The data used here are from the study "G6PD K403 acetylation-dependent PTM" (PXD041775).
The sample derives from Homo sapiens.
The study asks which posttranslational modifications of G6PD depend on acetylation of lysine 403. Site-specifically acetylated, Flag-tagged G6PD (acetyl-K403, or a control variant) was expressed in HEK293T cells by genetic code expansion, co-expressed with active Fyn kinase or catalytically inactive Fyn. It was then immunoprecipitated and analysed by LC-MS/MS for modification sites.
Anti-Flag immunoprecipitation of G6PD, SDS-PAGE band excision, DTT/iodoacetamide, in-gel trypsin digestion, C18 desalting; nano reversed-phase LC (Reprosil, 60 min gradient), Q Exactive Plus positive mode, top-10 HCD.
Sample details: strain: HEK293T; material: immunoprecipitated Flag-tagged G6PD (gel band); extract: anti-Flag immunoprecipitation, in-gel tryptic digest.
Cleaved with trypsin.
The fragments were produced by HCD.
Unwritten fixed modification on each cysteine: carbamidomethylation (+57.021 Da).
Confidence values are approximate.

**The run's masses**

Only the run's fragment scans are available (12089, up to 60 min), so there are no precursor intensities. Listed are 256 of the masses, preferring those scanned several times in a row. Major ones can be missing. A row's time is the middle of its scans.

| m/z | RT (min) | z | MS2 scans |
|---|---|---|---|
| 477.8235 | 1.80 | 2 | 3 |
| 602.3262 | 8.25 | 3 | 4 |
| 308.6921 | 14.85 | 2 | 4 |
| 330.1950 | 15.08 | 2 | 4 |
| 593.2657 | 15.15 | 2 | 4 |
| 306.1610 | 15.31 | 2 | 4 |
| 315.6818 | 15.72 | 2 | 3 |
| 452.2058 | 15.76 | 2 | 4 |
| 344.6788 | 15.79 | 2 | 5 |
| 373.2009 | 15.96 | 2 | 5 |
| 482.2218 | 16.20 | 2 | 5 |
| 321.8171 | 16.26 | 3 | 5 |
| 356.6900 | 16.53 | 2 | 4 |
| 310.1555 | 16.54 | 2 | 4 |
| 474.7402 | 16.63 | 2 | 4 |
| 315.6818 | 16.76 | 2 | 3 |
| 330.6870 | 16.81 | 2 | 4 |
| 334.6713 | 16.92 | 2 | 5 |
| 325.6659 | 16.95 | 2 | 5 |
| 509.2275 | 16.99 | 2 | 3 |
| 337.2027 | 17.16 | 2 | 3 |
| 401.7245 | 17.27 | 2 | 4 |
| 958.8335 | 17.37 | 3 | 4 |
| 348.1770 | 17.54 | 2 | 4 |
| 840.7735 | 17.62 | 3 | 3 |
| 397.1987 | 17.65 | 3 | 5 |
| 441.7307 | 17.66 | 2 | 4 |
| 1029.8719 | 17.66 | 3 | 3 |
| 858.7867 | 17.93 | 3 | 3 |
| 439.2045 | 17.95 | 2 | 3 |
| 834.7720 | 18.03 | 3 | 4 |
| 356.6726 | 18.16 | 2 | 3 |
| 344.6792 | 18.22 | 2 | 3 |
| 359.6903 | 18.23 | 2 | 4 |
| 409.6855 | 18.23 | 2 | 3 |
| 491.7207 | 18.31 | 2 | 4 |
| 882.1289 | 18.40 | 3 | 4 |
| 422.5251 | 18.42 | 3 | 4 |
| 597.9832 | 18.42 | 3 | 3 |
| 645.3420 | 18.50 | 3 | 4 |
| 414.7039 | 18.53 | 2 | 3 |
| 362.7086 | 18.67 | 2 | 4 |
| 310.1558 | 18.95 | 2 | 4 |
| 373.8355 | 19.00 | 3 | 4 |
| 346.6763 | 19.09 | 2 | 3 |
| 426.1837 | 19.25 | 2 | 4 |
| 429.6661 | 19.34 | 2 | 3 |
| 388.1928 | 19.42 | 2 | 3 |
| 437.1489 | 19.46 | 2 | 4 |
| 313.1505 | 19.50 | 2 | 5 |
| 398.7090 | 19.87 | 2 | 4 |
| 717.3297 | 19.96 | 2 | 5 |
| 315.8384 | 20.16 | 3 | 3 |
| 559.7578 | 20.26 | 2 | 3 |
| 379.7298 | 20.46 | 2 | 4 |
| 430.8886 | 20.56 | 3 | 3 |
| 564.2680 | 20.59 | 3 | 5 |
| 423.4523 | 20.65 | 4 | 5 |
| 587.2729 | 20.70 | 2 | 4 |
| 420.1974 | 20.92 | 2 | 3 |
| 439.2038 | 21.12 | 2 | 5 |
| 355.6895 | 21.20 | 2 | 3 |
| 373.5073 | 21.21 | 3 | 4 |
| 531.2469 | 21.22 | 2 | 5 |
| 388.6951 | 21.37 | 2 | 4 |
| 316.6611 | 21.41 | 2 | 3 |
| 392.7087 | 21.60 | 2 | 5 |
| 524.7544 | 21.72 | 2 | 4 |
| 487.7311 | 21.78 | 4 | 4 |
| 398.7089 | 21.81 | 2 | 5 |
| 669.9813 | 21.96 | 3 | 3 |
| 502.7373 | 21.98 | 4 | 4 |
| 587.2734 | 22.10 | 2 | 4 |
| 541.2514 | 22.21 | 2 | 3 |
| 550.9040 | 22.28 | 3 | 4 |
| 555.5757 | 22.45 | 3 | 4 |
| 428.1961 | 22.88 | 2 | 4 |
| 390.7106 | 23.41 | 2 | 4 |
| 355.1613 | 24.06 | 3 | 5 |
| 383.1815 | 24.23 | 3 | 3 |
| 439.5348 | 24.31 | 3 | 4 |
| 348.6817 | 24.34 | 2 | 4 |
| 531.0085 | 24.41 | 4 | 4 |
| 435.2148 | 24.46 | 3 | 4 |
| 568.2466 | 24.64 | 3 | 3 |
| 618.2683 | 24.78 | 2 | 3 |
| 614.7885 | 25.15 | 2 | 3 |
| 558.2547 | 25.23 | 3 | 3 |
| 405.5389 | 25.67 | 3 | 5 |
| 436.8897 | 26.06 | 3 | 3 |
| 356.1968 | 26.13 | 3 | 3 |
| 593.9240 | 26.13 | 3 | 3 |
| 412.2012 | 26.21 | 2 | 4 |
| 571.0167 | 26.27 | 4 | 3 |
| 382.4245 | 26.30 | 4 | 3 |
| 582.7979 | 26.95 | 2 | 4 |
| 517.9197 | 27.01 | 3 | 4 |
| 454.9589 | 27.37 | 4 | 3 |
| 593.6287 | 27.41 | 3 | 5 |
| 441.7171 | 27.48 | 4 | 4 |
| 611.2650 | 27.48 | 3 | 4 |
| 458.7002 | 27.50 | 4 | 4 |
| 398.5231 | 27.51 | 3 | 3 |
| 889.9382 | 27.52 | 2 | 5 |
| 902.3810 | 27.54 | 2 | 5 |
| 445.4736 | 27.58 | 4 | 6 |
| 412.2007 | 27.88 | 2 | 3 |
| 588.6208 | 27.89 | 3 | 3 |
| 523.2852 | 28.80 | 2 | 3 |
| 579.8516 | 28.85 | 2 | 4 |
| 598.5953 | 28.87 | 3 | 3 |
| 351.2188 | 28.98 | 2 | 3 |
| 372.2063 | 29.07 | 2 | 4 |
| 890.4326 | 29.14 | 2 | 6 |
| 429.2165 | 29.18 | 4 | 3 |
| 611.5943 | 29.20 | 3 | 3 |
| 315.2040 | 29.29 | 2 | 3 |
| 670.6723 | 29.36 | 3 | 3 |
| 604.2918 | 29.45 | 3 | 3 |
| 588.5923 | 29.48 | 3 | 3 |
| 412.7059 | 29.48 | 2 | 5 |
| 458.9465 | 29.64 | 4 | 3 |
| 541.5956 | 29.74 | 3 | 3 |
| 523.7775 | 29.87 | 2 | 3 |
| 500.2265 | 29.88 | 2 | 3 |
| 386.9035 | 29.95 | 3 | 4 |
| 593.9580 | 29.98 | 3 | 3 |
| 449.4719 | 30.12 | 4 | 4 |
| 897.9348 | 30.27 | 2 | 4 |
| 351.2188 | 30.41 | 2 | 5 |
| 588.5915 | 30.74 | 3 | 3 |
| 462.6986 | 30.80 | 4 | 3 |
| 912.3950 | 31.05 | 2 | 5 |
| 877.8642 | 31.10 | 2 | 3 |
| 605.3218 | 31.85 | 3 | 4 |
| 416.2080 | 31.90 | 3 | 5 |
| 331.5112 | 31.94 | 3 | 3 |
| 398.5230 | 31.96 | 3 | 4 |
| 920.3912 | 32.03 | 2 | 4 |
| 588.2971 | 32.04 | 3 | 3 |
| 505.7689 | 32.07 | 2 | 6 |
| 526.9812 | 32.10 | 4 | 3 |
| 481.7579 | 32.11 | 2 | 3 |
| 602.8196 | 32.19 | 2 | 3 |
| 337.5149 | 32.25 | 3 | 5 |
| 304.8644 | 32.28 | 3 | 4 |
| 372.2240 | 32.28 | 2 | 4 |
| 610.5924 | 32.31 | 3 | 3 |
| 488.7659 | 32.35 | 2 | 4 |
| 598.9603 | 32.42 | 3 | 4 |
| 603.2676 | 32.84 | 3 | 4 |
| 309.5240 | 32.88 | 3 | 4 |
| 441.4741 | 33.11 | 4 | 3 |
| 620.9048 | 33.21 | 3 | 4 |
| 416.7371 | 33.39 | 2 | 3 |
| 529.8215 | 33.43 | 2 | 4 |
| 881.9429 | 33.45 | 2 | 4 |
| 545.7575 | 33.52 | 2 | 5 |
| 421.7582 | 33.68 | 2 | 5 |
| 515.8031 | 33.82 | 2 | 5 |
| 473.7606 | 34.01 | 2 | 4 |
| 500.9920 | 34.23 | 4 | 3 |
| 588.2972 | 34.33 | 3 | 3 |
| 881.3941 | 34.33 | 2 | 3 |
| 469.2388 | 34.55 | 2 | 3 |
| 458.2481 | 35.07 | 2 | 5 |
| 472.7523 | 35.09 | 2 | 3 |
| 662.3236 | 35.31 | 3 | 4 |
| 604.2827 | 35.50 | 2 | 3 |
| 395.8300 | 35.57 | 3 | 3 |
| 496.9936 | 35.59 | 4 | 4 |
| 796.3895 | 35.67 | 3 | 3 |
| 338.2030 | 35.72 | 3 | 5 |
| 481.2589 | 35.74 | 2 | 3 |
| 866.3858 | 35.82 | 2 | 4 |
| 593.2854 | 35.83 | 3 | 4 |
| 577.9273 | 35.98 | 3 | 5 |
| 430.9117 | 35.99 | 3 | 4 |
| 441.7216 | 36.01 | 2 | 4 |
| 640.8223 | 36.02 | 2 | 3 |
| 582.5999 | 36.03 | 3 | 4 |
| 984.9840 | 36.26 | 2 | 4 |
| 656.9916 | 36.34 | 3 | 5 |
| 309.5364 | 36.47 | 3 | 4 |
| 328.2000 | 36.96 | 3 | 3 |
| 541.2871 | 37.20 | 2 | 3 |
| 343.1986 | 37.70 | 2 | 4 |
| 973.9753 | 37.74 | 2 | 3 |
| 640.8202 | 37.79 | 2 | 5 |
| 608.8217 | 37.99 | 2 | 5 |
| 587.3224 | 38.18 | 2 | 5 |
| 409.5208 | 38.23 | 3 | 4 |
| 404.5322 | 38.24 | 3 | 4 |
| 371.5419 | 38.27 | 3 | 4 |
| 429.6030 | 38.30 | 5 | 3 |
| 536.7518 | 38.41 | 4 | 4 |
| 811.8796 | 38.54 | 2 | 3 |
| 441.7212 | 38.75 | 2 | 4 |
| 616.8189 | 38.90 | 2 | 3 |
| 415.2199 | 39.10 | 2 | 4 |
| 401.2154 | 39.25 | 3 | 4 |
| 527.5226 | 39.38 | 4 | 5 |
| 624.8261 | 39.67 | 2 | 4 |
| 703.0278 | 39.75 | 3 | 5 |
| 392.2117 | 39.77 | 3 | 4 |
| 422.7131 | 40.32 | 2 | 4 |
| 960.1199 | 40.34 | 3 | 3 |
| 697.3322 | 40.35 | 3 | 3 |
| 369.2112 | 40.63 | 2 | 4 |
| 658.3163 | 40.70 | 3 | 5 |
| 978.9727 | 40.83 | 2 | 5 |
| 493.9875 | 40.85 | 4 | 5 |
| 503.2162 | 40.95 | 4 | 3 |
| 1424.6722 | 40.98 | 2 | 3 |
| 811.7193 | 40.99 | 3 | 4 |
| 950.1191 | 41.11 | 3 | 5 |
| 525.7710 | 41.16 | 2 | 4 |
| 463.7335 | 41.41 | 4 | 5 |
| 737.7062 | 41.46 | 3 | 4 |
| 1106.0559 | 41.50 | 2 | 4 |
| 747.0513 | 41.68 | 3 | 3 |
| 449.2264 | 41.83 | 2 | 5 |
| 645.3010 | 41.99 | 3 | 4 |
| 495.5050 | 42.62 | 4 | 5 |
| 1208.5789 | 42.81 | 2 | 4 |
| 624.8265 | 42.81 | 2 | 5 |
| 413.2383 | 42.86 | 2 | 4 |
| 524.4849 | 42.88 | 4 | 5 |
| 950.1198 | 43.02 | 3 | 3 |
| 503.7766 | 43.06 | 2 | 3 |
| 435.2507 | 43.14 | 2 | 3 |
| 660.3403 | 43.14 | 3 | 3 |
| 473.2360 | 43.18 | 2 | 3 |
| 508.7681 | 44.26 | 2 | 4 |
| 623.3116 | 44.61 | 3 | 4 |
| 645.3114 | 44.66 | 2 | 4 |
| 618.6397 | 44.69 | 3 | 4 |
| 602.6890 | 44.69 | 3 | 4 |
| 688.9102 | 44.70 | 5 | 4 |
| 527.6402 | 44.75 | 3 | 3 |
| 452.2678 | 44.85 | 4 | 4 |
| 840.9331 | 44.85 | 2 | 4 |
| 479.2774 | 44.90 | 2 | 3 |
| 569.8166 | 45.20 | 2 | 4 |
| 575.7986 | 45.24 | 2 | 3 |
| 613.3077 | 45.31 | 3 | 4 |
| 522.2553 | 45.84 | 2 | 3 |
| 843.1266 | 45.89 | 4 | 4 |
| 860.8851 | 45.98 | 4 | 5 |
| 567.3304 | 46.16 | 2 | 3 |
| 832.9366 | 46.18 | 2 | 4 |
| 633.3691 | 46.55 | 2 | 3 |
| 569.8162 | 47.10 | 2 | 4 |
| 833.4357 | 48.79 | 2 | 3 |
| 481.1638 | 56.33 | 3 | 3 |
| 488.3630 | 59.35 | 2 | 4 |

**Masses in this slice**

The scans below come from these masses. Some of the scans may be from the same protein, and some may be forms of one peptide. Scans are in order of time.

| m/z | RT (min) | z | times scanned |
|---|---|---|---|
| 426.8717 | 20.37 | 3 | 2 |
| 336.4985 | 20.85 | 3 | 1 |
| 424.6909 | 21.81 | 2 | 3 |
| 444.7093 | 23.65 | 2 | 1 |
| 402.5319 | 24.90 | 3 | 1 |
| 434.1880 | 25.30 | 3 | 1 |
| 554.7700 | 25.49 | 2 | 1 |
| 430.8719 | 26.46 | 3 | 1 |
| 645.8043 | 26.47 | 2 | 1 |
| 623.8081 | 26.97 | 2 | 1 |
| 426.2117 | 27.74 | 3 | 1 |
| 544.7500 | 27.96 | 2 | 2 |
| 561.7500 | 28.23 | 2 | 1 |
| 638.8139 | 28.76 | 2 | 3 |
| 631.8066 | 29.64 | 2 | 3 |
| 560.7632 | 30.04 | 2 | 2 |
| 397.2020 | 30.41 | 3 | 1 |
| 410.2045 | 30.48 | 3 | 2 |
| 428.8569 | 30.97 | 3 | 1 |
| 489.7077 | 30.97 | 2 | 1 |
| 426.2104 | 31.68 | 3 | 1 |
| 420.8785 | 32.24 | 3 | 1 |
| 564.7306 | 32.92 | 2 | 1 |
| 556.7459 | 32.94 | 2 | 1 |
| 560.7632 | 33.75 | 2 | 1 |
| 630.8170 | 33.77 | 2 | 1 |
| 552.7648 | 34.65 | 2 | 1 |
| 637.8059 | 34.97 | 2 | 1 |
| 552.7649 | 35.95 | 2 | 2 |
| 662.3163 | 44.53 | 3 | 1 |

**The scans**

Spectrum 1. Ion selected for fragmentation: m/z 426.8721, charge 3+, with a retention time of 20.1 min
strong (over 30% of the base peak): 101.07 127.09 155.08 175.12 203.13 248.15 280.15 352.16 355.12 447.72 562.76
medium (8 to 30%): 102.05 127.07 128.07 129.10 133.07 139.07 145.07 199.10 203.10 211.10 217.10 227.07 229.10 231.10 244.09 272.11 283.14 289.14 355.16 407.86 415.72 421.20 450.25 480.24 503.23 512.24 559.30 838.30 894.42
Top candidate: GPTEADELM[Dioxidation]KR
Certainty: 40%
Other candidates: none of these (60%)
Annotated peaks: 102.05 [imm E] | 127.09 [a2] | 155.08 [b2] | 175.12 [y1] | 407.86 [y10³⁺] | 421.20 [precursor-NH3³⁺] | 447.72 [y7²⁺] | 503.23 [y8-H2O²⁺] | 512.24 [y8²⁺] | 562.76 [y9²⁺] | 894.42 [y7]

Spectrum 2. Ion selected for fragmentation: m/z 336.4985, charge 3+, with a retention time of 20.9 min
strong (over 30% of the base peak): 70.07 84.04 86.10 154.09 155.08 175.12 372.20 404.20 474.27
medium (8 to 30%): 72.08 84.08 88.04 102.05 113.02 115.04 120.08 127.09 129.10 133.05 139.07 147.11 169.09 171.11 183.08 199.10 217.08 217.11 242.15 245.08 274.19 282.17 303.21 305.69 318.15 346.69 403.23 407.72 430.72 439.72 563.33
Top candidate: EADELM[Oxidation]KR
Certainty: 99%
Annotated peaks: 84.04 [imm E-H2O] | 84.08 [imm K-NH3] | 86.10 [imm L/I] | 88.04 [imm D] | 102.05 [a1] | 175.12 [y1] | 183.08 [b2-H2O] | 282.17 [y4²⁺] | 303.21 [y2] | 346.69 [y5²⁺] | 372.20 [y6-CH4SO²⁺] | 404.20 [y6²⁺] | 407.72 [y7-CH4SO²⁺] | 430.72 [y7-H2O²⁺] | 439.72 [y7²⁺] | 563.33 [y4]

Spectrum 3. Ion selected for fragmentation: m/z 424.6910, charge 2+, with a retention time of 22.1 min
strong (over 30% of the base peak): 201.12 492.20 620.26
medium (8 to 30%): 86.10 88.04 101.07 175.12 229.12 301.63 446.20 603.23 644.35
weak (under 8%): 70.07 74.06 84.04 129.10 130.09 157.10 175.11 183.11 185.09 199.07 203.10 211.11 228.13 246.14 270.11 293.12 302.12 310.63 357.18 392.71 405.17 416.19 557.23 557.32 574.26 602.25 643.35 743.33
Top candidate: LDGASDN[Deamidated]R
Certainty: 90%
Annotated peaks: 86.10 [imm L/I] | 88.04 [imm D] | 175.12 [y1] | 201.12 [a2] | 211.11 [b2-H2O] | 229.12 [b2] | 301.63 [y6-H2O²⁺] | 302.12 [y6-NH3²⁺] | 310.63 [y6²⁺] | 357.18 [b4] | 405.17 [y3] | 492.20 [y4] | 602.25 [y6-H2O] | 603.23 [y6-NH3] | 620.26 [y6]

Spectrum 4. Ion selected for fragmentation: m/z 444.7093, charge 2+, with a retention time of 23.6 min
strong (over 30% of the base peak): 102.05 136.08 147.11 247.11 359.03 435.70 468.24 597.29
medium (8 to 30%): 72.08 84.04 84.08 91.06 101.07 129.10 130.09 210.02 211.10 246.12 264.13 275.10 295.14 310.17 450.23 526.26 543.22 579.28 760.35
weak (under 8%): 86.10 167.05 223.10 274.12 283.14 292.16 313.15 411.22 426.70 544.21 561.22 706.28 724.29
Top candidate: QYEGTYK
Certainty: 99%
Annotated peaks: 84.04 [imm E-H2O] | 84.08 [imm K-NH3] | 101.07 [a1] | 102.05 [imm E] | 129.10 [y1-H2O] | 130.09 [y1-NH3] | 136.08 [imm Y] | 147.11 [y1] | 264.13 [a2] | 274.12 [b2-H2O] | 275.10 [b2-NH3] | 292.16 [y2-H2O] | 310.17 [y2] | 411.22 [y3] | 435.70 [precursor-H2O²⁺] | 450.23 [y4-H2O] | 468.24 [y4] | 561.22 [b5-H2O] | 579.28 [y5-H2O] | 597.29 [y5] | 724.29 [b6-H2O] | 760.35 [y6]

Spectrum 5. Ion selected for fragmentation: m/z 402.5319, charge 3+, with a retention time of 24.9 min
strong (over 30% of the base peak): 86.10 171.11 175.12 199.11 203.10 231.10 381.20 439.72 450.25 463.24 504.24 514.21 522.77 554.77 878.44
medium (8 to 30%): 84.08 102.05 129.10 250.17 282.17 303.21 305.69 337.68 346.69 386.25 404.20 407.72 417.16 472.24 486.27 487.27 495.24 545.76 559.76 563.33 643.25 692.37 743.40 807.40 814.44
Compared with scan 2, this peptide measures about 198.10 Da heavier. Recurring here: that scan's y1, y2, y4, y4²⁺, y5²⁺, y6²⁺ and y7²⁺.
Top candidate: PTEADELM[Oxidation]KR
Certainty: 99%
Annotated peaks: 84.08 [imm K-NH3] | 86.10 [imm L/I] | 102.05 [imm E] | 171.11 [a2] | 175.12 [y1] | 199.11 [b2] | 203.10 [int(TE-CO)] | 231.10 [int(TE)] | 250.17 [y4-CH4SO²⁺] | 282.17 [y4²⁺] | 303.21 [y2] | 337.68 [y5-H2O²⁺] | 346.69 [y5²⁺] | 381.20 [precursor-CH4SO³⁺] | 386.25 [y3-CH4SO] | 404.20 [y6²⁺] | 407.72 [y7-CH4SO²⁺] | 417.16 [int(TEAD)] | 439.72 [y7²⁺] | 450.25 [y3] | 472.24 [y8-CH4SO²⁺] | 495.24 [y8-H2O²⁺] | 504.24 [y8²⁺] | 514.21 [b5] | 522.77 [y9-CH4SO²⁺] | 545.76 [y9-H2O²⁺] | 554.77 [y9²⁺] | 563.33 [y4] | 643.25 [b6] | 692.37 [y5] | 743.40 [y6-CH4SO] | 807.40 [y6] | 814.44 [y7-CH4SO] | 878.44 [y7]

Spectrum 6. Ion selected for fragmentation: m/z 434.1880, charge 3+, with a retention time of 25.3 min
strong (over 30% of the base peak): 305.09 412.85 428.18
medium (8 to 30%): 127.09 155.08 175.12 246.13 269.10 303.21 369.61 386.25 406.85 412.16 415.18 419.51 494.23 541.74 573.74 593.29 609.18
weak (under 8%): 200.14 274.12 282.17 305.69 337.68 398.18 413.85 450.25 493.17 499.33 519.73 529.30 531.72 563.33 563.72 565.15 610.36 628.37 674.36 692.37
Relative to scan 5, this peptide measures about 94.97 Da heavier. Shared peaks include scan 5's y1, y2, y3, y4, y4²⁺ and y5. Moved by the same mass: scan 5's b5 to 609.18 (b6 here).
Top candidate: GPTEADELM[Oxidation]KR, carrying a calcium ion in place of two protons (+37.947 Da) at an undetermined site
Certainty: 90%
Annotated peaks: 127.09 [a2] | 155.08 [b2] | 175.12 [y1] | 282.17 [y4²⁺] | 303.21 [y2] | 337.68 [y5-H2O²⁺] | 386.25 [y3-CH4SO] | 412.85 [precursor-CH4SO³⁺] | 415.18 [y10³⁺] | 428.18 [precursor-H2O³⁺] | 450.25 [y3] | 499.33 [y4-CH4SO] | 541.74 [y9-CH4SO²⁺] | 563.33 [y4] | 563.72 [b10²⁺] | 573.74 [y9²⁺] | 609.18 [b6] | 628.37 [y5-CH4SO] | 674.36 [y5-H2O] | 692.37 [y5]

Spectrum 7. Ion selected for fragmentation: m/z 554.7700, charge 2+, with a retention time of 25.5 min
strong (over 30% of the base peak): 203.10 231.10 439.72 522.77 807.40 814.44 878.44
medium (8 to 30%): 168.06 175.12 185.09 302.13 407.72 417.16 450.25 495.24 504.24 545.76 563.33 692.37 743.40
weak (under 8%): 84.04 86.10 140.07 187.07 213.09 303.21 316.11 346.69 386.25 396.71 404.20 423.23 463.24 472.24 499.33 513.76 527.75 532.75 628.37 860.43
Compared with scan 5, this peptide measures about 97.05 Da lighter. Shared peaks include that scan's y4, y5, y5²⁺, y6, y6²⁺, y7, y7²⁺ and y8²⁺. Shifted by that mass: scan 5's b5 to 417.16 (b4 here).
Top candidate: TEADELM[Oxidation]KR
Certainty: 99%
Annotated peaks: 84.04 [imm E-H2O] | 86.10 [imm L/I] | 175.12 [y1] | 187.07 [int(AD)] | 203.10 [a2] | 213.09 [b2-H2O] | 231.10 [b2] | 302.13 [b3] | 303.21 [y2] | 316.11 [int(EAD)] | 346.69 [y5²⁺] | 386.25 [y3-CH4SO] | 404.20 [y6²⁺] | 407.72 [y7-CH4SO²⁺] | 417.16 [b4] | 439.72 [y7²⁺] | 450.25 [y3] | 472.24 [y8-CH4SO²⁺] | 495.24 [y8-H2O²⁺] | 499.33 [y4-CH4SO] | 504.24 [y8²⁺] | 522.77 [precursor-CH4SO²⁺] | 545.76 [precursor-H2O²⁺] | 563.33 [y4] | 628.37 [y5-CH4SO] | 692.37 [y5] | 743.40 [y6-CH4SO] | 807.40 [y6] | 814.44 [y7-CH4SO] | 860.43 [y7-H2O] | 878.44 [y7]

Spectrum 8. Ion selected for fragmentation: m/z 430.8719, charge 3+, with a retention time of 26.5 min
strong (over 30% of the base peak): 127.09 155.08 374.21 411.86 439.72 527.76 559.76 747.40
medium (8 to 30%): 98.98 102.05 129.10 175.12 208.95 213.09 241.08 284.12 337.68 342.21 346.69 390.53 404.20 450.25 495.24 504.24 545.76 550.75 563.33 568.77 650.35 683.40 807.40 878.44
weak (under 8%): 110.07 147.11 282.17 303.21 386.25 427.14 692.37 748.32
Relative to scan 6, this peptide measures about 9.95 Da lighter. Shared peaks include scan 6's b2, y1, y2, y3, y4, y4²⁺ and y5. Moved by the same mass, divided by the ion's charge: scan 6's y9²⁺ to 568.77, y10³⁺ to 411.86.
Top candidate: GPT[Formyl]EADELM[Oxidation]KR
Certainty: 85%
Other candidates: none of these (15%)
Annotated peaks: 102.05 [imm E] | 127.09 [a2] | 155.08 [b2] | 175.12 [y1] | 282.17 [y4²⁺] | 284.12 [b3] | 303.21 [y2] | 337.68 [y5-H2O²⁺] | 346.69 [y5²⁺] | 386.25 [y3-CH4SO] | 404.20 [y6²⁺] | 411.86 [y10³⁺] | 439.72 [y7²⁺] | 450.25 [y3] | 495.24 [y8-H2O²⁺] | 504.24 [y8²⁺] | 559.76 [y9-H2O²⁺] | 563.33 [y4] | 568.77 [y9²⁺] | 692.37 [y5] | 807.40 [y6] | 878.44 [y7]

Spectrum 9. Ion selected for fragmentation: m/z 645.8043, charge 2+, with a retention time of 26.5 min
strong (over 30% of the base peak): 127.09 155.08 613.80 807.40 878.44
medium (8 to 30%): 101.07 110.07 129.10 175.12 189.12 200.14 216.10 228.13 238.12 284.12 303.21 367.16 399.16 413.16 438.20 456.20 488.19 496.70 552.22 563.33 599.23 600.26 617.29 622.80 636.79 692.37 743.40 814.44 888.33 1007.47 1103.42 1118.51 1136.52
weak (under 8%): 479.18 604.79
The same neutral mass as scan 8, at another charge and at about the same time. Shared peaks include scan 8's b2, b3, y1, y2, y4, y5, y6 and y7.
Top candidate: GPT[Formyl]EADELM[Oxidation]KR
Certainty: 90%
Annotated peaks: 127.09 [a2] | 155.08 [b2] | 175.12 [y1] | 284.12 [b3] | 303.21 [y2] | 413.16 [b4] | 563.33 [y4] | 599.23 [b6] | 613.80 [precursor-CH4SO²⁺] | 617.29 [y10²⁺] | 636.79 [precursor-H2O²⁺] | 692.37 [y5] | 743.40 [y6-CH4SO] | 807.40 [y6] | 814.44 [y7-CH4SO] | 878.44 [y7] | 1007.47 [y8] | 1118.51 [y9-H2O] | 1136.52 [y9]

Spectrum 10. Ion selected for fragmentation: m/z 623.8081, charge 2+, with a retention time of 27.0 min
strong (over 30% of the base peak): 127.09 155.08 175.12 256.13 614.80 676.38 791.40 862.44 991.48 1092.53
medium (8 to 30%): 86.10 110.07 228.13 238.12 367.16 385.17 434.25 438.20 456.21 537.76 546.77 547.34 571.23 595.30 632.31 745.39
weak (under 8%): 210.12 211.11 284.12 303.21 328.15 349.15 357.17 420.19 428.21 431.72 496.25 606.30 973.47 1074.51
Against scan 8, this peptide measures about 43.99 Da lighter. Shared peaks include that scan's b2, y1 and y2. Moved by the same mass, divided by the ion's charge: that scan's y9²⁺ to 546.77.
Top candidate: GPTEADELMKR
Certainty: 99%
Annotated peaks: 86.10 [imm L/I] | 127.09 [a2] | 155.08 [b2] | 175.12 [y1] | 228.13 [a3] | 238.12 [b3-H2O] | 256.13 [b3] | 303.21 [y2] | 328.15 [int(PTE)] | 357.17 [a4] | 367.16 [b4-H2O] | 385.17 [b4] | 428.21 [a5] | 431.72 [y7²⁺] | 434.25 [y3] | 438.20 [b5-H2O] | 456.21 [b5] | 496.25 [y8²⁺] | 537.76 [y9-H2O²⁺] | 546.77 [y9²⁺] | 547.34 [y4] | 571.23 [b6] | 595.30 [y10²⁺] | 614.80 [precursor-H2O²⁺] | 676.38 [y5] | 791.40 [y6] | 862.44 [y7] | 973.47 [y8-H2O] | 991.48 [y8] | 1074.51 [y9-H2O] | 1092.53 [y9]

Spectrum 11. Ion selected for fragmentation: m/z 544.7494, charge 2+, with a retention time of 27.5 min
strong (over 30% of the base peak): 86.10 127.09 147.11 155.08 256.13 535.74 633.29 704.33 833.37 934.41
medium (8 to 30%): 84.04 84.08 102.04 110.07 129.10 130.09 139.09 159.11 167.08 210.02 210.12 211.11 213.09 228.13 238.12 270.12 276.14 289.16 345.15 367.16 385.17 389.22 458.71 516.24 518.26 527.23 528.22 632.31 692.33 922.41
Top candidate: no peptide assigned

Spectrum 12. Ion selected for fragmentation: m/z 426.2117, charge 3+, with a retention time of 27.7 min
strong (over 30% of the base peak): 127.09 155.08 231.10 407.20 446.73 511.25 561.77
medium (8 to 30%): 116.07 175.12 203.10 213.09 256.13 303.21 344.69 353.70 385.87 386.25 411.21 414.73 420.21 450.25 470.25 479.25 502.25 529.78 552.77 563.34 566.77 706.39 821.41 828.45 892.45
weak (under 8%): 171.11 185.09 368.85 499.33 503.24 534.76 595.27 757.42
Compared with scan 8, this peptide measures about 13.98 Da lighter. The peaks in common include scan 8's b2, y1, y2 and y3. Moved by the same mass, divided by the ion's charge: that scan's y9²⁺ to 561.77, y10³⁺ to 407.20.
Top candidate: GPTEADE[Methyl]LM[Oxidation]KR
Certainty: 85%
Other candidates: none of these (15%)
Annotated peaks: 127.09 [a2] | 155.08 [b2] | 175.12 [y1] | 203.10 [int(TE-CO)] | 213.09 [int(TE-H2O)] | 231.10 [int(TE)] | 256.13 [b3] | 303.21 [y2] | 344.69 [y5-H2O²⁺] | 353.70 [y5²⁺] | 386.25 [y3-CH4SO] | 407.20 [y10³⁺] | 411.21 [y6²⁺] | 414.73 [y7-CH4SO²⁺] | 420.21 [precursor-H2O³⁺] | 446.73 [y7²⁺] | 450.25 [y3] | 479.25 [y8-CH4SO²⁺] | 499.33 [y4-CH4SO] | 502.25 [y8-H2O²⁺] | 511.25 [y8²⁺] | 529.78 [y9-CH4SO²⁺] | 552.77 [y9-H2O²⁺] | 561.77 [y9²⁺] | 706.39 [y5] | 757.42 [y6-CH4SO] | 821.41 [y6] | 828.45 [y7-CH4SO] | 892.45 [y7]

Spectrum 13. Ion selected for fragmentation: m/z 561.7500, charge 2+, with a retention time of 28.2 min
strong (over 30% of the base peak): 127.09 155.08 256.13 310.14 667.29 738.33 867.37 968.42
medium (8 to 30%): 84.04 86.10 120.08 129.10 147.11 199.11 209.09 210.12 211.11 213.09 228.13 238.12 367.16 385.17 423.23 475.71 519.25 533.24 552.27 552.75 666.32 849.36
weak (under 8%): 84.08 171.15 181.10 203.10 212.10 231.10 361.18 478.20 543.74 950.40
Relative to scan 10, the neutral mass is about 124.12 Da lighter. Shared peaks include scan 10's b2, b3 and b4. Shifted by that mass: scan 10's y3 to 310.14 (y2 here), y4 to 423.23 (y3 here), y5 to 552.27 (y4 here), y6 to 667.29 (y5 here), y7 to 738.33 (y6 here).
Top candidate: GPTEADELM[Dioxidation]K
Certainty: 90%
Annotated peaks: 84.04 [imm E-H2O] | 84.08 [imm K-NH3] | 86.10 [imm L/I] | 127.09 [a2] | 129.10 [y1-H2O] | 147.11 [y1] | 155.08 [b2] | 181.10 [int(PT-H2O)] | 199.11 [int(PT)] | 203.10 [int(TE-CO)] | 213.09 [int(TE-H2O)] | 228.13 [a3] | 231.10 [int(TE)] | 238.12 [b3-H2O] | 256.13 [b3] | 310.14 [y2] | 367.16 [b4-H2O] | 385.17 [b4] | 423.23 [y3] | 475.71 [y8-H2O²⁺] | 533.24 [y9²⁺] | 552.27 [y4] | 552.75 [precursor-H2O²⁺] | 667.29 [y5] | 738.33 [y6] | 849.36 [y7-H2O] | 867.37 [y7] | 950.40 [y8-H2O] | 968.42 [y8]

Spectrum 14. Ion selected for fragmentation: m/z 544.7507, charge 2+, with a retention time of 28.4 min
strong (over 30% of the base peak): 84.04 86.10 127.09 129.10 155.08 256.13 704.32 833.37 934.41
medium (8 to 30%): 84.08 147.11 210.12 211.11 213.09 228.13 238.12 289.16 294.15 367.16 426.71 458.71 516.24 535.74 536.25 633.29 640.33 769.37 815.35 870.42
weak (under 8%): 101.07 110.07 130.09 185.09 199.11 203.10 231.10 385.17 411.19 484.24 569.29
Relative to scan 13, the neutral mass is about 34.00 Da lighter. The peaks in common include that scan's b2, b3, b4 and y1. Shifted by that mass, divided by the ion's charge: scan 13's y5 to 633.29, y6 to 704.32, y7 to 833.37, y8 to 934.41, y9²⁺ to 516.24.
Top candidate: GPTEAD[Dehydrated]ELM[Oxidation]K
Certainty: 60%
Other candidates: GPTEADE[Dehydrated]LM[Oxidation]K (25%)
Same sequence; the site is what is uncertain.
Annotated peaks (first sequence): 84.04 [imm E-H2O] | 84.08 [imm K-NH3] | 86.10 [imm L/I] | 127.09 [a2] | 129.10 [y1-H2O] | 130.09 [y1-NH3] | 147.11 [y1] | 155.08 [b2] | 199.11 [int(PT)] | 203.10 [int(TE-CO)] | 213.09 [int(TE-H2O)] | 228.13 [a3] | 231.10 [int(TE)] | 238.12 [b3-H2O] | 256.13 [b3] | 294.15 [y2] | 367.16 [b4-H2O] | 385.17 [b4] | 411.19 [int(AD[Dehydrated]EL)] | 458.71 [y8-H2O²⁺] | 484.24 [y9-CH4SO²⁺] | 516.24 [y9²⁺] | 535.74 [precursor-H2O²⁺] | 569.29 [y5-CH4SO] | 633.29 [y5] | 640.33 [y6-CH4SO] | 704.32 [y6] | 769.37 [y7-CH4SO] | 815.35 [y7-H2O] | 833.37 [y7] | 870.42 [y8-CH4SO] | 934.41 [y8]

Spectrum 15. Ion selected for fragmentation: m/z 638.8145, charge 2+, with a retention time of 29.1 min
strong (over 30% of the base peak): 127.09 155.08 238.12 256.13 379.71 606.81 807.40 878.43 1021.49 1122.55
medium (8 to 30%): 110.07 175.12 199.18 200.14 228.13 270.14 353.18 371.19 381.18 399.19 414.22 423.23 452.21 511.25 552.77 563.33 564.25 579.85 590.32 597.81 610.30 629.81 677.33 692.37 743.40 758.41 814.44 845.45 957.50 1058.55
Same neutral mass as scan 12, in a different charge state. A modification may sit on another residue here, which would move the fragments between the two sites. Shared peaks include that scan's b2, b3, y1 and y8²⁺.
Top candidate: GPTE[Methyl]ADELM[Oxidation]KR
Certainty: 90%
Annotated peaks: 127.09 [a2] | 155.08 [b2] | 175.12 [y1] | 228.13 [a3] | 238.12 [b3-H2O] | 256.13 [b3] | 371.19 [a4] | 381.18 [b4-H2O] | 399.19 [b4] | 452.21 [b5-H2O] | 511.25 [y8²⁺] | 552.77 [y9-H2O²⁺] | 563.33 [y4] | 606.81 [precursor-CH4SO²⁺] | 610.30 [y10²⁺] | 629.81 [precursor-H2O²⁺] | 692.37 [y5] | 743.40 [y6-CH4SO] | 807.40 [y6] | 814.44 [y7-CH4SO] | 878.43 [y7] | 1021.49 [y8] | 1058.55 [y9-CH4SO] | 1122.55 [y9]

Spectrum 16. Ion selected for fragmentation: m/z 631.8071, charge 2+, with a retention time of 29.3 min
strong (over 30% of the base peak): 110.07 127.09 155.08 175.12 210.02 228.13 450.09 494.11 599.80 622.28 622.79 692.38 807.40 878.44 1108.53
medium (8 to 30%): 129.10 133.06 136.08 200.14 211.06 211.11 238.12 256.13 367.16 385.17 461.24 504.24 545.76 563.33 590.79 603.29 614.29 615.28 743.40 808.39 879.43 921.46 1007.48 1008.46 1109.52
Against scan 12, this peptide measures about 14.01 Da lighter. Recurring here: that scan's b2, b3 and y1. Shifted by that mass, divided by the ion's charge: that scan's y5 to 692.38, y6 to 807.40, y7 to 878.44, y8²⁺ to 504.24.
Top candidate: GPTEADELM[Oxidation]KR
Certainty: 99%
Annotated peaks: 127.09 [a2] | 155.08 [b2] | 175.12 [y1] | 228.13 [a3] | 238.12 [b3-H2O] | 256.13 [b3] | 367.16 [b4-H2O] | 385.17 [b4] | 504.24 [y8²⁺] | 545.76 [y9-H2O²⁺] | 563.33 [y4] | 599.80 [precursor-CH4SO²⁺] | 603.29 [y10²⁺] | 622.79 [precursor-H2O²⁺] | 692.38 [y5] | 743.40 [y6-CH4SO] | 807.40 [y6] | 878.44 [y7] | 1007.48 [y8] | 1108.53 [y9]

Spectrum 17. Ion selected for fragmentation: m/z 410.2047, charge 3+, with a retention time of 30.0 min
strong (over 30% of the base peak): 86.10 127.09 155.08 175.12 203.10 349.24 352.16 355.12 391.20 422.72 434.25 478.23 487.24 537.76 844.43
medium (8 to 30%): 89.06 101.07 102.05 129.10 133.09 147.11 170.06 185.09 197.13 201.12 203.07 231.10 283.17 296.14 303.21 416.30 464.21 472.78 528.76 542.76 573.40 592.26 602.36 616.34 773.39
Against scan 10, the neutral mass is about 18.01 Da lighter. The peaks in common include scan 10's b2, y1, y2 and y3. Moved by the same mass, divided by the ion's charge: that scan's y6 to 773.39, y7 to 844.43, y7²⁺ to 422.72, y8²⁺ to 487.24, y9²⁺ to 537.76.
Top candidate: GPTEAD[Dehydrated]ELMKR
Certainty: 60%
Other candidates: GPTEADE[Dehydrated]LMKR (25%)
Same sequence; the site is what is uncertain.
Annotated peaks (first sequence): 86.10 [imm L/I] | 102.05 [imm E] | 127.09 [a2] | 155.08 [b2] | 175.12 [y1] | 203.10 [int(TE-CO)] | 231.10 [int(TE)] | 303.21 [y2] | 391.20 [y10³⁺] | 422.72 [y7²⁺] | 434.25 [y3] | 478.23 [y8-H2O²⁺] | 487.24 [y8²⁺] | 528.76 [y9-H2O²⁺] | 537.76 [y9²⁺] | 773.39 [y6] | 844.43 [y7]

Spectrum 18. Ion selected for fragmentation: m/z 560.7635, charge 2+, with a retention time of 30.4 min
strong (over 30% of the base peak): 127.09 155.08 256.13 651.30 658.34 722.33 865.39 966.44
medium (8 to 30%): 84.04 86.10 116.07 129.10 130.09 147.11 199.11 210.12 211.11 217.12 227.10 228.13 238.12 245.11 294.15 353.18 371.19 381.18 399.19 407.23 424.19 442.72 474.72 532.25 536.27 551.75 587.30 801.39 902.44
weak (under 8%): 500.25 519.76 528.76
Compared with scan 12, this peptide measures about 156.10 Da lighter. The peaks in common include scan 12's b2 and b3. Shifted by that mass: that scan's y2 to 147.11 (y1 here), y3 to 294.15 (y2 here).
Top candidate: GPTE[Methyl]ADELM[Oxidation]K
Certainty: 90%
Annotated peaks: 84.04 [imm E-H2O] | 86.10 [imm L/I] | 127.09 [a2] | 129.10 [y1-H2O] | 130.09 [y1-NH3] | 147.11 [y1] | 155.08 [b2] | 199.11 [int(PT)] | 217.12 [int(TE[Methyl]-CO)] | 227.10 [int(TE[Methyl]-H2O)] | 228.13 [a3] | 238.12 [b3-H2O] | 245.11 [int(TE[Methyl])] | 256.13 [b3] | 294.15 [y2] | 371.19 [a4] | 381.18 [b4-H2O] | 399.19 [b4] | 407.23 [y3] | 424.19 [y7-H2O²⁺] | 474.72 [y8-H2O²⁺] | 500.25 [y9-CH4SO²⁺] | 528.76 [precursor-CH4SO²⁺] | 532.25 [y9²⁺] | 536.27 [y4] | 551.75 [precursor-H2O²⁺] | 587.30 [y5-CH4SO] | 651.30 [y5] | 658.34 [y6-CH4SO] | 722.33 [y6] | 801.39 [y7-CH4SO] | 865.39 [y7] | 902.44 [y8-CH4SO] | 966.44 [y8]

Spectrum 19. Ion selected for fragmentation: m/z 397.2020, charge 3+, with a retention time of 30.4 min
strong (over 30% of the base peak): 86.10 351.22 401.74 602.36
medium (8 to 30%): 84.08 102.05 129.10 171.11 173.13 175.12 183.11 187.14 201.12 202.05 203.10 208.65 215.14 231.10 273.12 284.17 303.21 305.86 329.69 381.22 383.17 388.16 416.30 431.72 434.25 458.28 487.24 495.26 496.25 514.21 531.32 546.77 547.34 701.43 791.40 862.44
Compared with scan 5, this peptide measures about 15.99 Da lighter. Recurring here: scan 5's b5, y1 and y2. Moved by the same mass, divided by the ion's charge: scan 5's y3 to 434.25, y4 to 547.34, y6 to 791.40, y7 to 862.44, y7²⁺ to 431.72.
Top candidate: PTEADELMKR
Certainty: 99%
Annotated peaks: 84.08 [imm K-NH3] | 86.10 [imm L/I] | 102.05 [imm E] | 171.11 [a2] | 175.12 [y1] | 303.21 [y2] | 329.69 [y5-H2O²⁺] | 431.72 [y7²⁺] | 434.25 [y3] | 487.24 [y8-H2O²⁺] | 496.25 [y8²⁺] | 514.21 [b5] | 546.77 [y9²⁺] | 547.34 [y4] | 791.40 [y6] | 862.44 [y7]

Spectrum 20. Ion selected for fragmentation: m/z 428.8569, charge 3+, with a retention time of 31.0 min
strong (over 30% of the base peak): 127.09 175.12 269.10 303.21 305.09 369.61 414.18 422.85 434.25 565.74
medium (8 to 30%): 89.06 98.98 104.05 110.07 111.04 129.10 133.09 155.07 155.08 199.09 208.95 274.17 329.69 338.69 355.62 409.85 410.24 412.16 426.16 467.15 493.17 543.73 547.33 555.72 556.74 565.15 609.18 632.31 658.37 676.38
Relative to scan 6, this peptide measures about 15.99 Da lighter. Shared peaks include scan 6's b2, b6, y1 and y2. Moved by the same mass, divided by the ion's charge: scan 6's b10²⁺ to 555.72, y3 to 434.25, y4 to 547.33, y4²⁺ to 274.17, y5 to 676.38.
Top candidate: GPTEADELMKR with a calcium ion in place of two protons (+37.947 Da); the site is not settled
Certainty: 90%
Annotated peaks: 104.05 [imm M] | 127.09 [a2] | 155.08 [b2] | 175.12 [y1] | 274.17 [y4²⁺] | 303.21 [y2] | 329.69 [y5-H2O²⁺] | 338.69 [y5²⁺] | 409.85 [y10³⁺] | 422.85 [precursor-H2O³⁺] | 434.25 [y3] | 547.33 [y4] | 555.72 [b10²⁺] | 556.74 [y9-H2O²⁺] | 565.74 [y9²⁺] | 609.18 [b6] | 658.37 [y5-H2O] | 676.38 [y5]

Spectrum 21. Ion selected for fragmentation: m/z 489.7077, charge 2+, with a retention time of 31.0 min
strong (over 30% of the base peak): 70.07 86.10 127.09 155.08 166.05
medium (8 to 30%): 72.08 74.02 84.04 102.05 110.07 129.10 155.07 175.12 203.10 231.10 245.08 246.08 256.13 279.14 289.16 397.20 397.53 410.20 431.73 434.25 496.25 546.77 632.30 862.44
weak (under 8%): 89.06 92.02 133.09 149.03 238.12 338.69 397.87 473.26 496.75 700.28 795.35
Relative to scan 16, the neutral mass is about 284.20 Da lighter. Shared peaks include that scan's b2 and b3. Moved by the same mass: that scan's y4 to 279.14 (y2 here).
Top candidate: GPTEADELM[Oxidation]
Certainty: 99%
Annotated peaks: 70.07 [imm P] | 84.04 [imm E-H2O] | 86.10 [imm L/I] | 102.05 [imm E] | 127.09 [a2] | 155.08 [b2] | 166.05 [y1] | 203.10 [int(TE-CO)] | 231.10 [int(TE)] | 238.12 [b3-H2O] | 245.08 [int(DE)] | 256.13 [b3] | 279.14 [y2] | 700.28 [b7] | 795.35 [b8-H2O]

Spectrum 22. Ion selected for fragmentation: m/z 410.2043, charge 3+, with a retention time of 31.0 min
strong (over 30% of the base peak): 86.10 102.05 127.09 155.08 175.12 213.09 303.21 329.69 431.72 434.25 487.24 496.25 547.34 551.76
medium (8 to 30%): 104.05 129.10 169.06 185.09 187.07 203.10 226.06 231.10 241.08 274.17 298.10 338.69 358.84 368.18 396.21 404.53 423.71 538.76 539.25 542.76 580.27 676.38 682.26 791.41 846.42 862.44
Relative to scan 10, the neutral mass is about 18.01 Da lighter. The peaks in common include that scan's y2, y3, y4, y5, y6, y7, y7²⁺ and y8²⁺.
Top candidate: GPT[Dehydrated]EADELMKR
Certainty: 50%
Other candidates: GPTE[Dehydrated]ADELMKR (40%)
Same sequence; the site is what is uncertain.
Annotated peaks (first sequence): 86.10 [imm L/I] | 102.05 [imm E] | 104.05 [imm M] | 127.09 [a2] | 155.08 [b2] | 175.12 [y1] | 185.09 [int(T[Dehydrated]E-CO)] | 187.07 [int(AD)] | 213.09 [int(T[Dehydrated]E)] | 274.17 [y4²⁺] | 303.21 [y2] | 329.69 [y5-H2O²⁺] | 338.69 [y5²⁺] | 358.84 [y9³⁺] | 396.21 [y6²⁺] | 404.53 [precursor-NH3³⁺] | 431.72 [y7²⁺] | 434.25 [y3] | 487.24 [y8-H2O²⁺] | 496.25 [y8²⁺] | 547.34 [y4] | 676.38 [y5] | 682.26 [b7] | 791.41 [y6] | 862.44 [y7]

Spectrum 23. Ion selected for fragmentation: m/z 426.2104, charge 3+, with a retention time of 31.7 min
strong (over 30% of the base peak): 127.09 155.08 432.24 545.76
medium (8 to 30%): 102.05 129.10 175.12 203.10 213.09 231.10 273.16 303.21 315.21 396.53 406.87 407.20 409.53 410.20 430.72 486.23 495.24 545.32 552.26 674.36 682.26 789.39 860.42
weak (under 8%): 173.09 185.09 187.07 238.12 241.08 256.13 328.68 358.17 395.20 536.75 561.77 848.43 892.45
Top candidate: GPTEAD[Methyl]ELM[Oxidation]KR
Certainty: 20%
Other candidates: GPTEADE[Methyl]LM[Oxidation]KR (5%); none of these (75%)
Same sequence; the site is what is uncertain.
Annotated peaks (first sequence): 102.05 [imm E] | 127.09 [a2] | 155.08 [b2] | 175.12 [y1] | 238.12 [b3-H2O] | 256.13 [b3] | 303.21 [y2] | 432.24 [y3-H2O] | 545.32 [y4-H2O] | 561.77 [y9²⁺] | 674.36 [y5-H2O] | 892.45 [y7]

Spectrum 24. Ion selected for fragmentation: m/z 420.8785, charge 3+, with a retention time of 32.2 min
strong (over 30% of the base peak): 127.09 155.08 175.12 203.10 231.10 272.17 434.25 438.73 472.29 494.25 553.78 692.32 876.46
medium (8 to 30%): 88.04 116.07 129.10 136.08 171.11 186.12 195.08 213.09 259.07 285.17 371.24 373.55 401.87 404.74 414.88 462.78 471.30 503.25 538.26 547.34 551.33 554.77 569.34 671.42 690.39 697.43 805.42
Relative to scan 10, this peptide measures about 14.01 Da heavier. Shared peaks include scan 10's b2, y1, y3 and y4. Shifted by that mass, divided by the ion's charge: that scan's y5 to 690.39, y6 to 805.42, y7 to 876.46, y7²⁺ to 438.73, y8²⁺ to 503.25.
Top candidate: GPTEADE[Methyl]LMKR
Certainty: 85%
Other candidates: none of these (15%)
Annotated peaks: 88.04 [imm D] | 127.09 [a2] | 155.08 [b2] | 175.12 [y1] | 203.10 [int(TE-CO)] | 213.09 [int(TE-H2O)] | 231.10 [int(TE)] | 401.87 [y10³⁺] | 434.25 [y3] | 438.73 [y7²⁺] | 494.25 [y8-H2O²⁺] | 503.25 [y8²⁺] | 547.34 [y4] | 553.78 [y9²⁺] | 690.39 [y5] | 805.42 [y6] | 876.46 [y7]

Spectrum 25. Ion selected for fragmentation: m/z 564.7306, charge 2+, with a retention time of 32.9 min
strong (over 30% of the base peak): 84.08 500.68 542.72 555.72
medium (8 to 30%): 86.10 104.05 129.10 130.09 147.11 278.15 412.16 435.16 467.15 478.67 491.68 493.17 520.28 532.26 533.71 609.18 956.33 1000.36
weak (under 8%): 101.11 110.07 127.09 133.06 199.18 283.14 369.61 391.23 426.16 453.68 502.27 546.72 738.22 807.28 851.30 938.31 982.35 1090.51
Top candidate: GPTEADELMK plus a calcium ion in place of two protons (+37.947 Da), site not determined
Certainty: 40%
Other candidates: none of these (60%)
Annotated peaks: 84.08 [imm K-NH3] | 86.10 [imm L/I] | 101.11 [imm K] | 104.05 [imm M] | 127.09 [a2] | 129.10 [y1-H2O] | 130.09 [y1-NH3] | 147.11 [y1] | 278.15 [y2] | 391.23 [y3] | 502.27 [y4-H2O] | 520.28 [y4] | 555.72 [precursor-H2O²⁺] | 609.18 [b6] | 738.22 [b7] | 851.30 [b8] | 982.35 [b9]

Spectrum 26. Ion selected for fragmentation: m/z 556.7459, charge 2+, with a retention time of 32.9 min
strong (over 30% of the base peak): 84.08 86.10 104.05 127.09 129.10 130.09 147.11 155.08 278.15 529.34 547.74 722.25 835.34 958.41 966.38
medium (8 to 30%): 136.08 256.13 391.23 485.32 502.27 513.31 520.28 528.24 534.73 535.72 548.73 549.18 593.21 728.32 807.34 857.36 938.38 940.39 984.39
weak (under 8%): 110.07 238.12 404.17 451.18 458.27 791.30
Relative to scan 13, the neutral mass is about 10.01 Da lighter. Recurring here: that scan's b2, b3 and y1. Moved by the same mass, divided by the ion's charge: scan 13's y7 to 857.36, y8 to 958.41, y9²⁺ to 528.24.
Top candidate: GPTEADELMK with a sodium ion in place of a proton (+21.982 Da) (unlocalised)
Certainty: 90%
Annotated peaks: 84.08 [imm K-NH3] | 86.10 [imm L/I] | 104.05 [imm M] | 127.09 [a2] | 129.10 [y1-H2O] | 130.09 [y1-NH3] | 147.11 [y1] | 155.08 [b2] | 238.12 [b3-H2O] | 256.13 [b3] | 278.15 [y2] | 391.23 [y3] | 502.27 [y4-H2O] | 520.28 [y4] | 528.24 [y9²⁺] | 547.74 [precursor-H2O²⁺] | 593.21 [b6] | 722.25 [b7] | 807.34 [a8] | 835.34 [b8] | 857.36 [y7] | 938.38 [a9] | 940.39 [y8-H2O] | 958.41 [y8] | 966.38 [b9]

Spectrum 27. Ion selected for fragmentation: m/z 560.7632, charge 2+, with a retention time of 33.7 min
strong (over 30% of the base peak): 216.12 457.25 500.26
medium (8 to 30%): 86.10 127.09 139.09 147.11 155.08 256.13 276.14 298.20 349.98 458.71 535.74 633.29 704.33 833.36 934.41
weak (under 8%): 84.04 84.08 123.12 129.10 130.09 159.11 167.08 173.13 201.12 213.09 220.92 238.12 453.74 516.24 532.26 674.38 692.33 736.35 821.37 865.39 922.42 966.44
Top candidate: no reliable match

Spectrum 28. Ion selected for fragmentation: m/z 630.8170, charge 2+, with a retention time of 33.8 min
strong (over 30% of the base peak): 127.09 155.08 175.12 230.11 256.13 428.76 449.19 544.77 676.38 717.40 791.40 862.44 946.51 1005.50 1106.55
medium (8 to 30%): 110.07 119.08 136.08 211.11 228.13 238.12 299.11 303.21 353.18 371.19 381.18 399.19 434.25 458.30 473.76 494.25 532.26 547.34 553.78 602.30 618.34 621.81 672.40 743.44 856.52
Same neutral mass as scan 24, in a different charge state, but 2 min later. A modification may sit on another residue here, which would move the fragments between the two sites. Recurring here: that scan's b2, y1, y3, y4 and y9²⁺.
Top candidate: GPTE[Methyl]ADELMKR
Certainty: 90%
Annotated peaks: 127.09 [a2] | 155.08 [b2] | 175.12 [y1] | 228.13 [a3] | 238.12 [b3-H2O] | 256.13 [b3] | 303.21 [y2] | 371.19 [a4] | 381.18 [b4-H2O] | 399.19 [b4] | 434.25 [y3] | 494.25 [y8-H2O²⁺] | 544.77 [y9-H2O²⁺] | 547.34 [y4] | 553.78 [y9²⁺] | 602.30 [y10²⁺] | 621.81 [precursor-H2O²⁺] | 676.38 [y5] | 791.40 [y6] | 862.44 [y7] | 1005.50 [y8] | 1106.55 [y9]

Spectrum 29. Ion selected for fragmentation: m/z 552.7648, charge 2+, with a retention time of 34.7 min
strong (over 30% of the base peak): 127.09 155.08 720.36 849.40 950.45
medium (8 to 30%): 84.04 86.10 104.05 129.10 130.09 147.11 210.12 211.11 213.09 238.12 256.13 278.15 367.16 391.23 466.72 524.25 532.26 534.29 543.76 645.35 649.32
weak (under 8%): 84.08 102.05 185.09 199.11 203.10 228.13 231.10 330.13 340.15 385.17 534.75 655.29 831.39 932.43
Compared with scan 18, the neutral mass is about 16.00 Da lighter. Shared peaks include scan 18's b2, b3 and y1. Shifted by that mass, divided by the ion's charge: scan 18's y2 to 278.15, y3 to 391.23, y7 to 849.40, y8 to 950.45, y9²⁺ to 524.25.
Top candidate: GPTEADE[Methyl]LMK
Certainty: 85%
Other candidates: none of these (15%)
Annotated peaks: 84.04 [imm E-H2O] | 84.08 [imm K-NH3] | 86.10 [imm L/I] | 102.05 [imm E] | 104.05 [imm M] | 127.09 [a2] | 129.10 [y1-H2O] | 130.09 [y1-NH3] | 147.11 [y1] | 155.08 [b2] | 199.11 [int(PT)] | 203.10 [int(TE-CO)] | 213.09 [int(TE-H2O)] | 228.13 [a3] | 231.10 [int(TE)] | 238.12 [b3-H2O] | 256.13 [b3] | 278.15 [y2] | 330.13 [int(ADE[Methyl])] | 367.16 [b4-H2O] | 385.17 [b4] | 391.23 [y3] | 466.72 [y8-H2O²⁺] | 524.25 [y9²⁺] | 534.29 [y4] | 543.76 [precursor-H2O²⁺] | 649.32 [y5] | 720.36 [y6] | 831.39 [y7-H2O] | 849.40 [y7] | 932.43 [y8-H2O] | 950.45 [y8]

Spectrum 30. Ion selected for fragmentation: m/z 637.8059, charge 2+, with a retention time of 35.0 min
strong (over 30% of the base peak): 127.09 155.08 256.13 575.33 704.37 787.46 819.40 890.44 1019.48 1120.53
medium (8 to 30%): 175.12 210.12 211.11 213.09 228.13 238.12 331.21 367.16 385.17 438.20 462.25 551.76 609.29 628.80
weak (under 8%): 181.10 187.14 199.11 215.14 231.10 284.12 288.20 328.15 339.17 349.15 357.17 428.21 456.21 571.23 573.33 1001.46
Against scan 9, the neutral mass is about 16.00 Da lighter. The peaks in common include that scan's b2 and y1. Moved by the same mass, divided by the ion's charge: scan 9's y9 to 1120.53, y10²⁺ to 609.29.
Top candidate: GPTEADELMK[Formyl]R
Certainty: 90%
Annotated peaks: 127.09 [a2] | 155.08 [b2] | 175.12 [y1] | 181.10 [int(PT-H2O)] | 199.11 [int(PT)] | 213.09 [int(TE-H2O)] | 228.13 [a3] | 231.10 [int(TE)] | 238.12 [b3-H2O] | 256.13 [b3] | 328.15 [int(PTE)] | 331.21 [y2] | 357.17 [a4] | 367.16 [b4-H2O] | 385.17 [b4] | 428.21 [a5] | 438.20 [b5-H2O] | 456.21 [b5] | 462.25 [y3] | 551.76 [y9-H2O²⁺] | 571.23 [b6] | 575.33 [y4] | 609.29 [y10²⁺] | 628.80 [precursor-H2O²⁺] | 704.37 [y5] | 819.40 [y6] | 890.44 [y7] | 1001.46 [y8-H2O] | 1019.48 [y8] | 1120.53 [y9]

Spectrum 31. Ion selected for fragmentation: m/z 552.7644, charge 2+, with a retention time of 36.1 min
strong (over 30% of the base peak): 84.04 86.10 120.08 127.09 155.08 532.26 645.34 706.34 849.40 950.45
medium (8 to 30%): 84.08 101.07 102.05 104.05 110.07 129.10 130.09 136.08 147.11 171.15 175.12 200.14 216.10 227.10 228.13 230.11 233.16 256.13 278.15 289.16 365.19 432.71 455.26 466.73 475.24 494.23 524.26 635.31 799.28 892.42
The same precursor as scan 29. A modification may sit on another residue here, which would move the fragments between the two sites. The peaks in common include that scan's b2, b3, y1, y2, y7, y8 and y9²⁺.
Top candidate: GPTE[Methyl]ADELMK
Certainty: 90%
Annotated peaks: 84.04 [imm E-H2O] | 84.08 [imm K-NH3] | 86.10 [imm L/I] | 102.05 [imm E] | 104.05 [imm M] | 127.09 [a2] | 129.10 [y1-H2O] | 130.09 [y1-NH3] | 147.11 [y1] | 155.08 [b2] | 228.13 [a3] | 256.13 [b3] | 278.15 [y2] | 466.73 [y8-H2O²⁺] | 524.26 [y9²⁺] | 635.31 [y5] | 706.34 [y6] | 849.40 [y7] | 950.45 [y8]

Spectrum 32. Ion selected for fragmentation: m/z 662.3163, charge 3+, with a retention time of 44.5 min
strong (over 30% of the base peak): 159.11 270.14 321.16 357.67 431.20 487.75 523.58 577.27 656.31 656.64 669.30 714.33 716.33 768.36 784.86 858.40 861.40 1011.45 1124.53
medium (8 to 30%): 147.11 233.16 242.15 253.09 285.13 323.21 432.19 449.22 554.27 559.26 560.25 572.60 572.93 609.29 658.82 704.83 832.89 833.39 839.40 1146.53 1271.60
Top candidate: no confident match

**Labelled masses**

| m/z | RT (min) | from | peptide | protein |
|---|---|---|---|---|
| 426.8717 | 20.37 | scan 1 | GPTEADELM[Dioxidation]KR (only a guess) | G6PD, if the peptide is right |
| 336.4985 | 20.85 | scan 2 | EADELM[Oxidation]KR | G6PD |
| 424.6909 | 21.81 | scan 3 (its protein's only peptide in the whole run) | LDGASDN[Deamidated]R | SPEN (rests on one peptide) |
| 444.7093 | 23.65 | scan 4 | QYEGTYK | G6PD |
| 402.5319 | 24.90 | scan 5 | PTEADELM[Oxidation]KR | G6PD |
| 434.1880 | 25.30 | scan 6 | GPTEADELM[Oxidation]KR with a calcium ion in place of two protons (+37.947 Da) (unlocalised) | G6PD |
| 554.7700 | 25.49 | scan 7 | TEADELM[Oxidation]KR | G6PD |
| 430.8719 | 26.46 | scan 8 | GPT[Formyl]EADELM[Oxidation]KR | G6PD |
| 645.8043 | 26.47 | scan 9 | GPT[Formyl]EADELM[Oxidation]KR | G6PD |
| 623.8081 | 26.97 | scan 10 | GPTEADELMKR | G6PD |
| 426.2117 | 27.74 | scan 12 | GPTEADE[Methyl]LM[Oxidation]KR | G6PD |
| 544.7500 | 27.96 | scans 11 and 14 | GPTEAD[Dehydrated]ELM[Oxidation]K (site uncertain) | G6PD |
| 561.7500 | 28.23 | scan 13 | GPTEADELM[Dioxidation]K | G6PD |
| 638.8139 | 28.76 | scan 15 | GPTE[Methyl]ADELM[Oxidation]KR | G6PD |
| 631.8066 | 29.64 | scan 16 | GPTEADELM[Oxidation]KR | G6PD |
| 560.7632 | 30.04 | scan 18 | GPTE[Methyl]ADELM[Oxidation]K | G6PD |
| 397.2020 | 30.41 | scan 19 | PTEADELMKR | G6PD |
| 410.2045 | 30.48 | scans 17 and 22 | GPTEAD[Dehydrated]ELMKR (site uncertain) | G6PD |
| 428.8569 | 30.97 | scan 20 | GPTEADELMKR and a calcium ion in place of two protons (+37.947 Da), position not fixed by the fragments | G6PD |
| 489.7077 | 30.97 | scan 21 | GPTEADELM[Oxidation] | G6PD |
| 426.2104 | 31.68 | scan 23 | GPTEAD[Methyl]ELM[Oxidation]KR (only a guess) | G6PD, if the peptide is right |
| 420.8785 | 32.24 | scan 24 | GPTEADE[Methyl]LMKR | G6PD |
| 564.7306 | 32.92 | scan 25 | GPTEADELMK with a calcium ion in place of two protons (+37.947 Da); the site is not settled (only a guess) | G6PD, if the peptide is right |
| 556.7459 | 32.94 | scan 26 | GPTEADELMK and a sodium ion in place of a proton (+21.982 Da), position not fixed by the fragments | G6PD |
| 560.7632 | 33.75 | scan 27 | unassigned | - |
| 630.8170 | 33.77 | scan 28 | GPTE[Methyl]ADELMKR | G6PD |
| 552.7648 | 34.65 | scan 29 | GPTEADE[Methyl]LMK | G6PD |
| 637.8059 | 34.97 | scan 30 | GPTEADELMK[Formyl]R | G6PD |
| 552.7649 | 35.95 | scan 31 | GPTE[Methyl]ADELMK | G6PD |
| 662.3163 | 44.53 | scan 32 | unassigned | - |

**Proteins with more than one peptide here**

- Scans 2, 4, 5, 6, 7, 8, 9, 10, 12, 13, 14, 15, 16, 17, 18, 19, 20, 21, 22, 24, 26, 28, 29, 30 and 31: 7 peptides of Glucose-6-phosphate 1-dehydrogenase (G6PD, P11413). These scans cover residues 488-498 and 502-508 of its 515 residues. Scans 1, 23 and 25 may belong here too.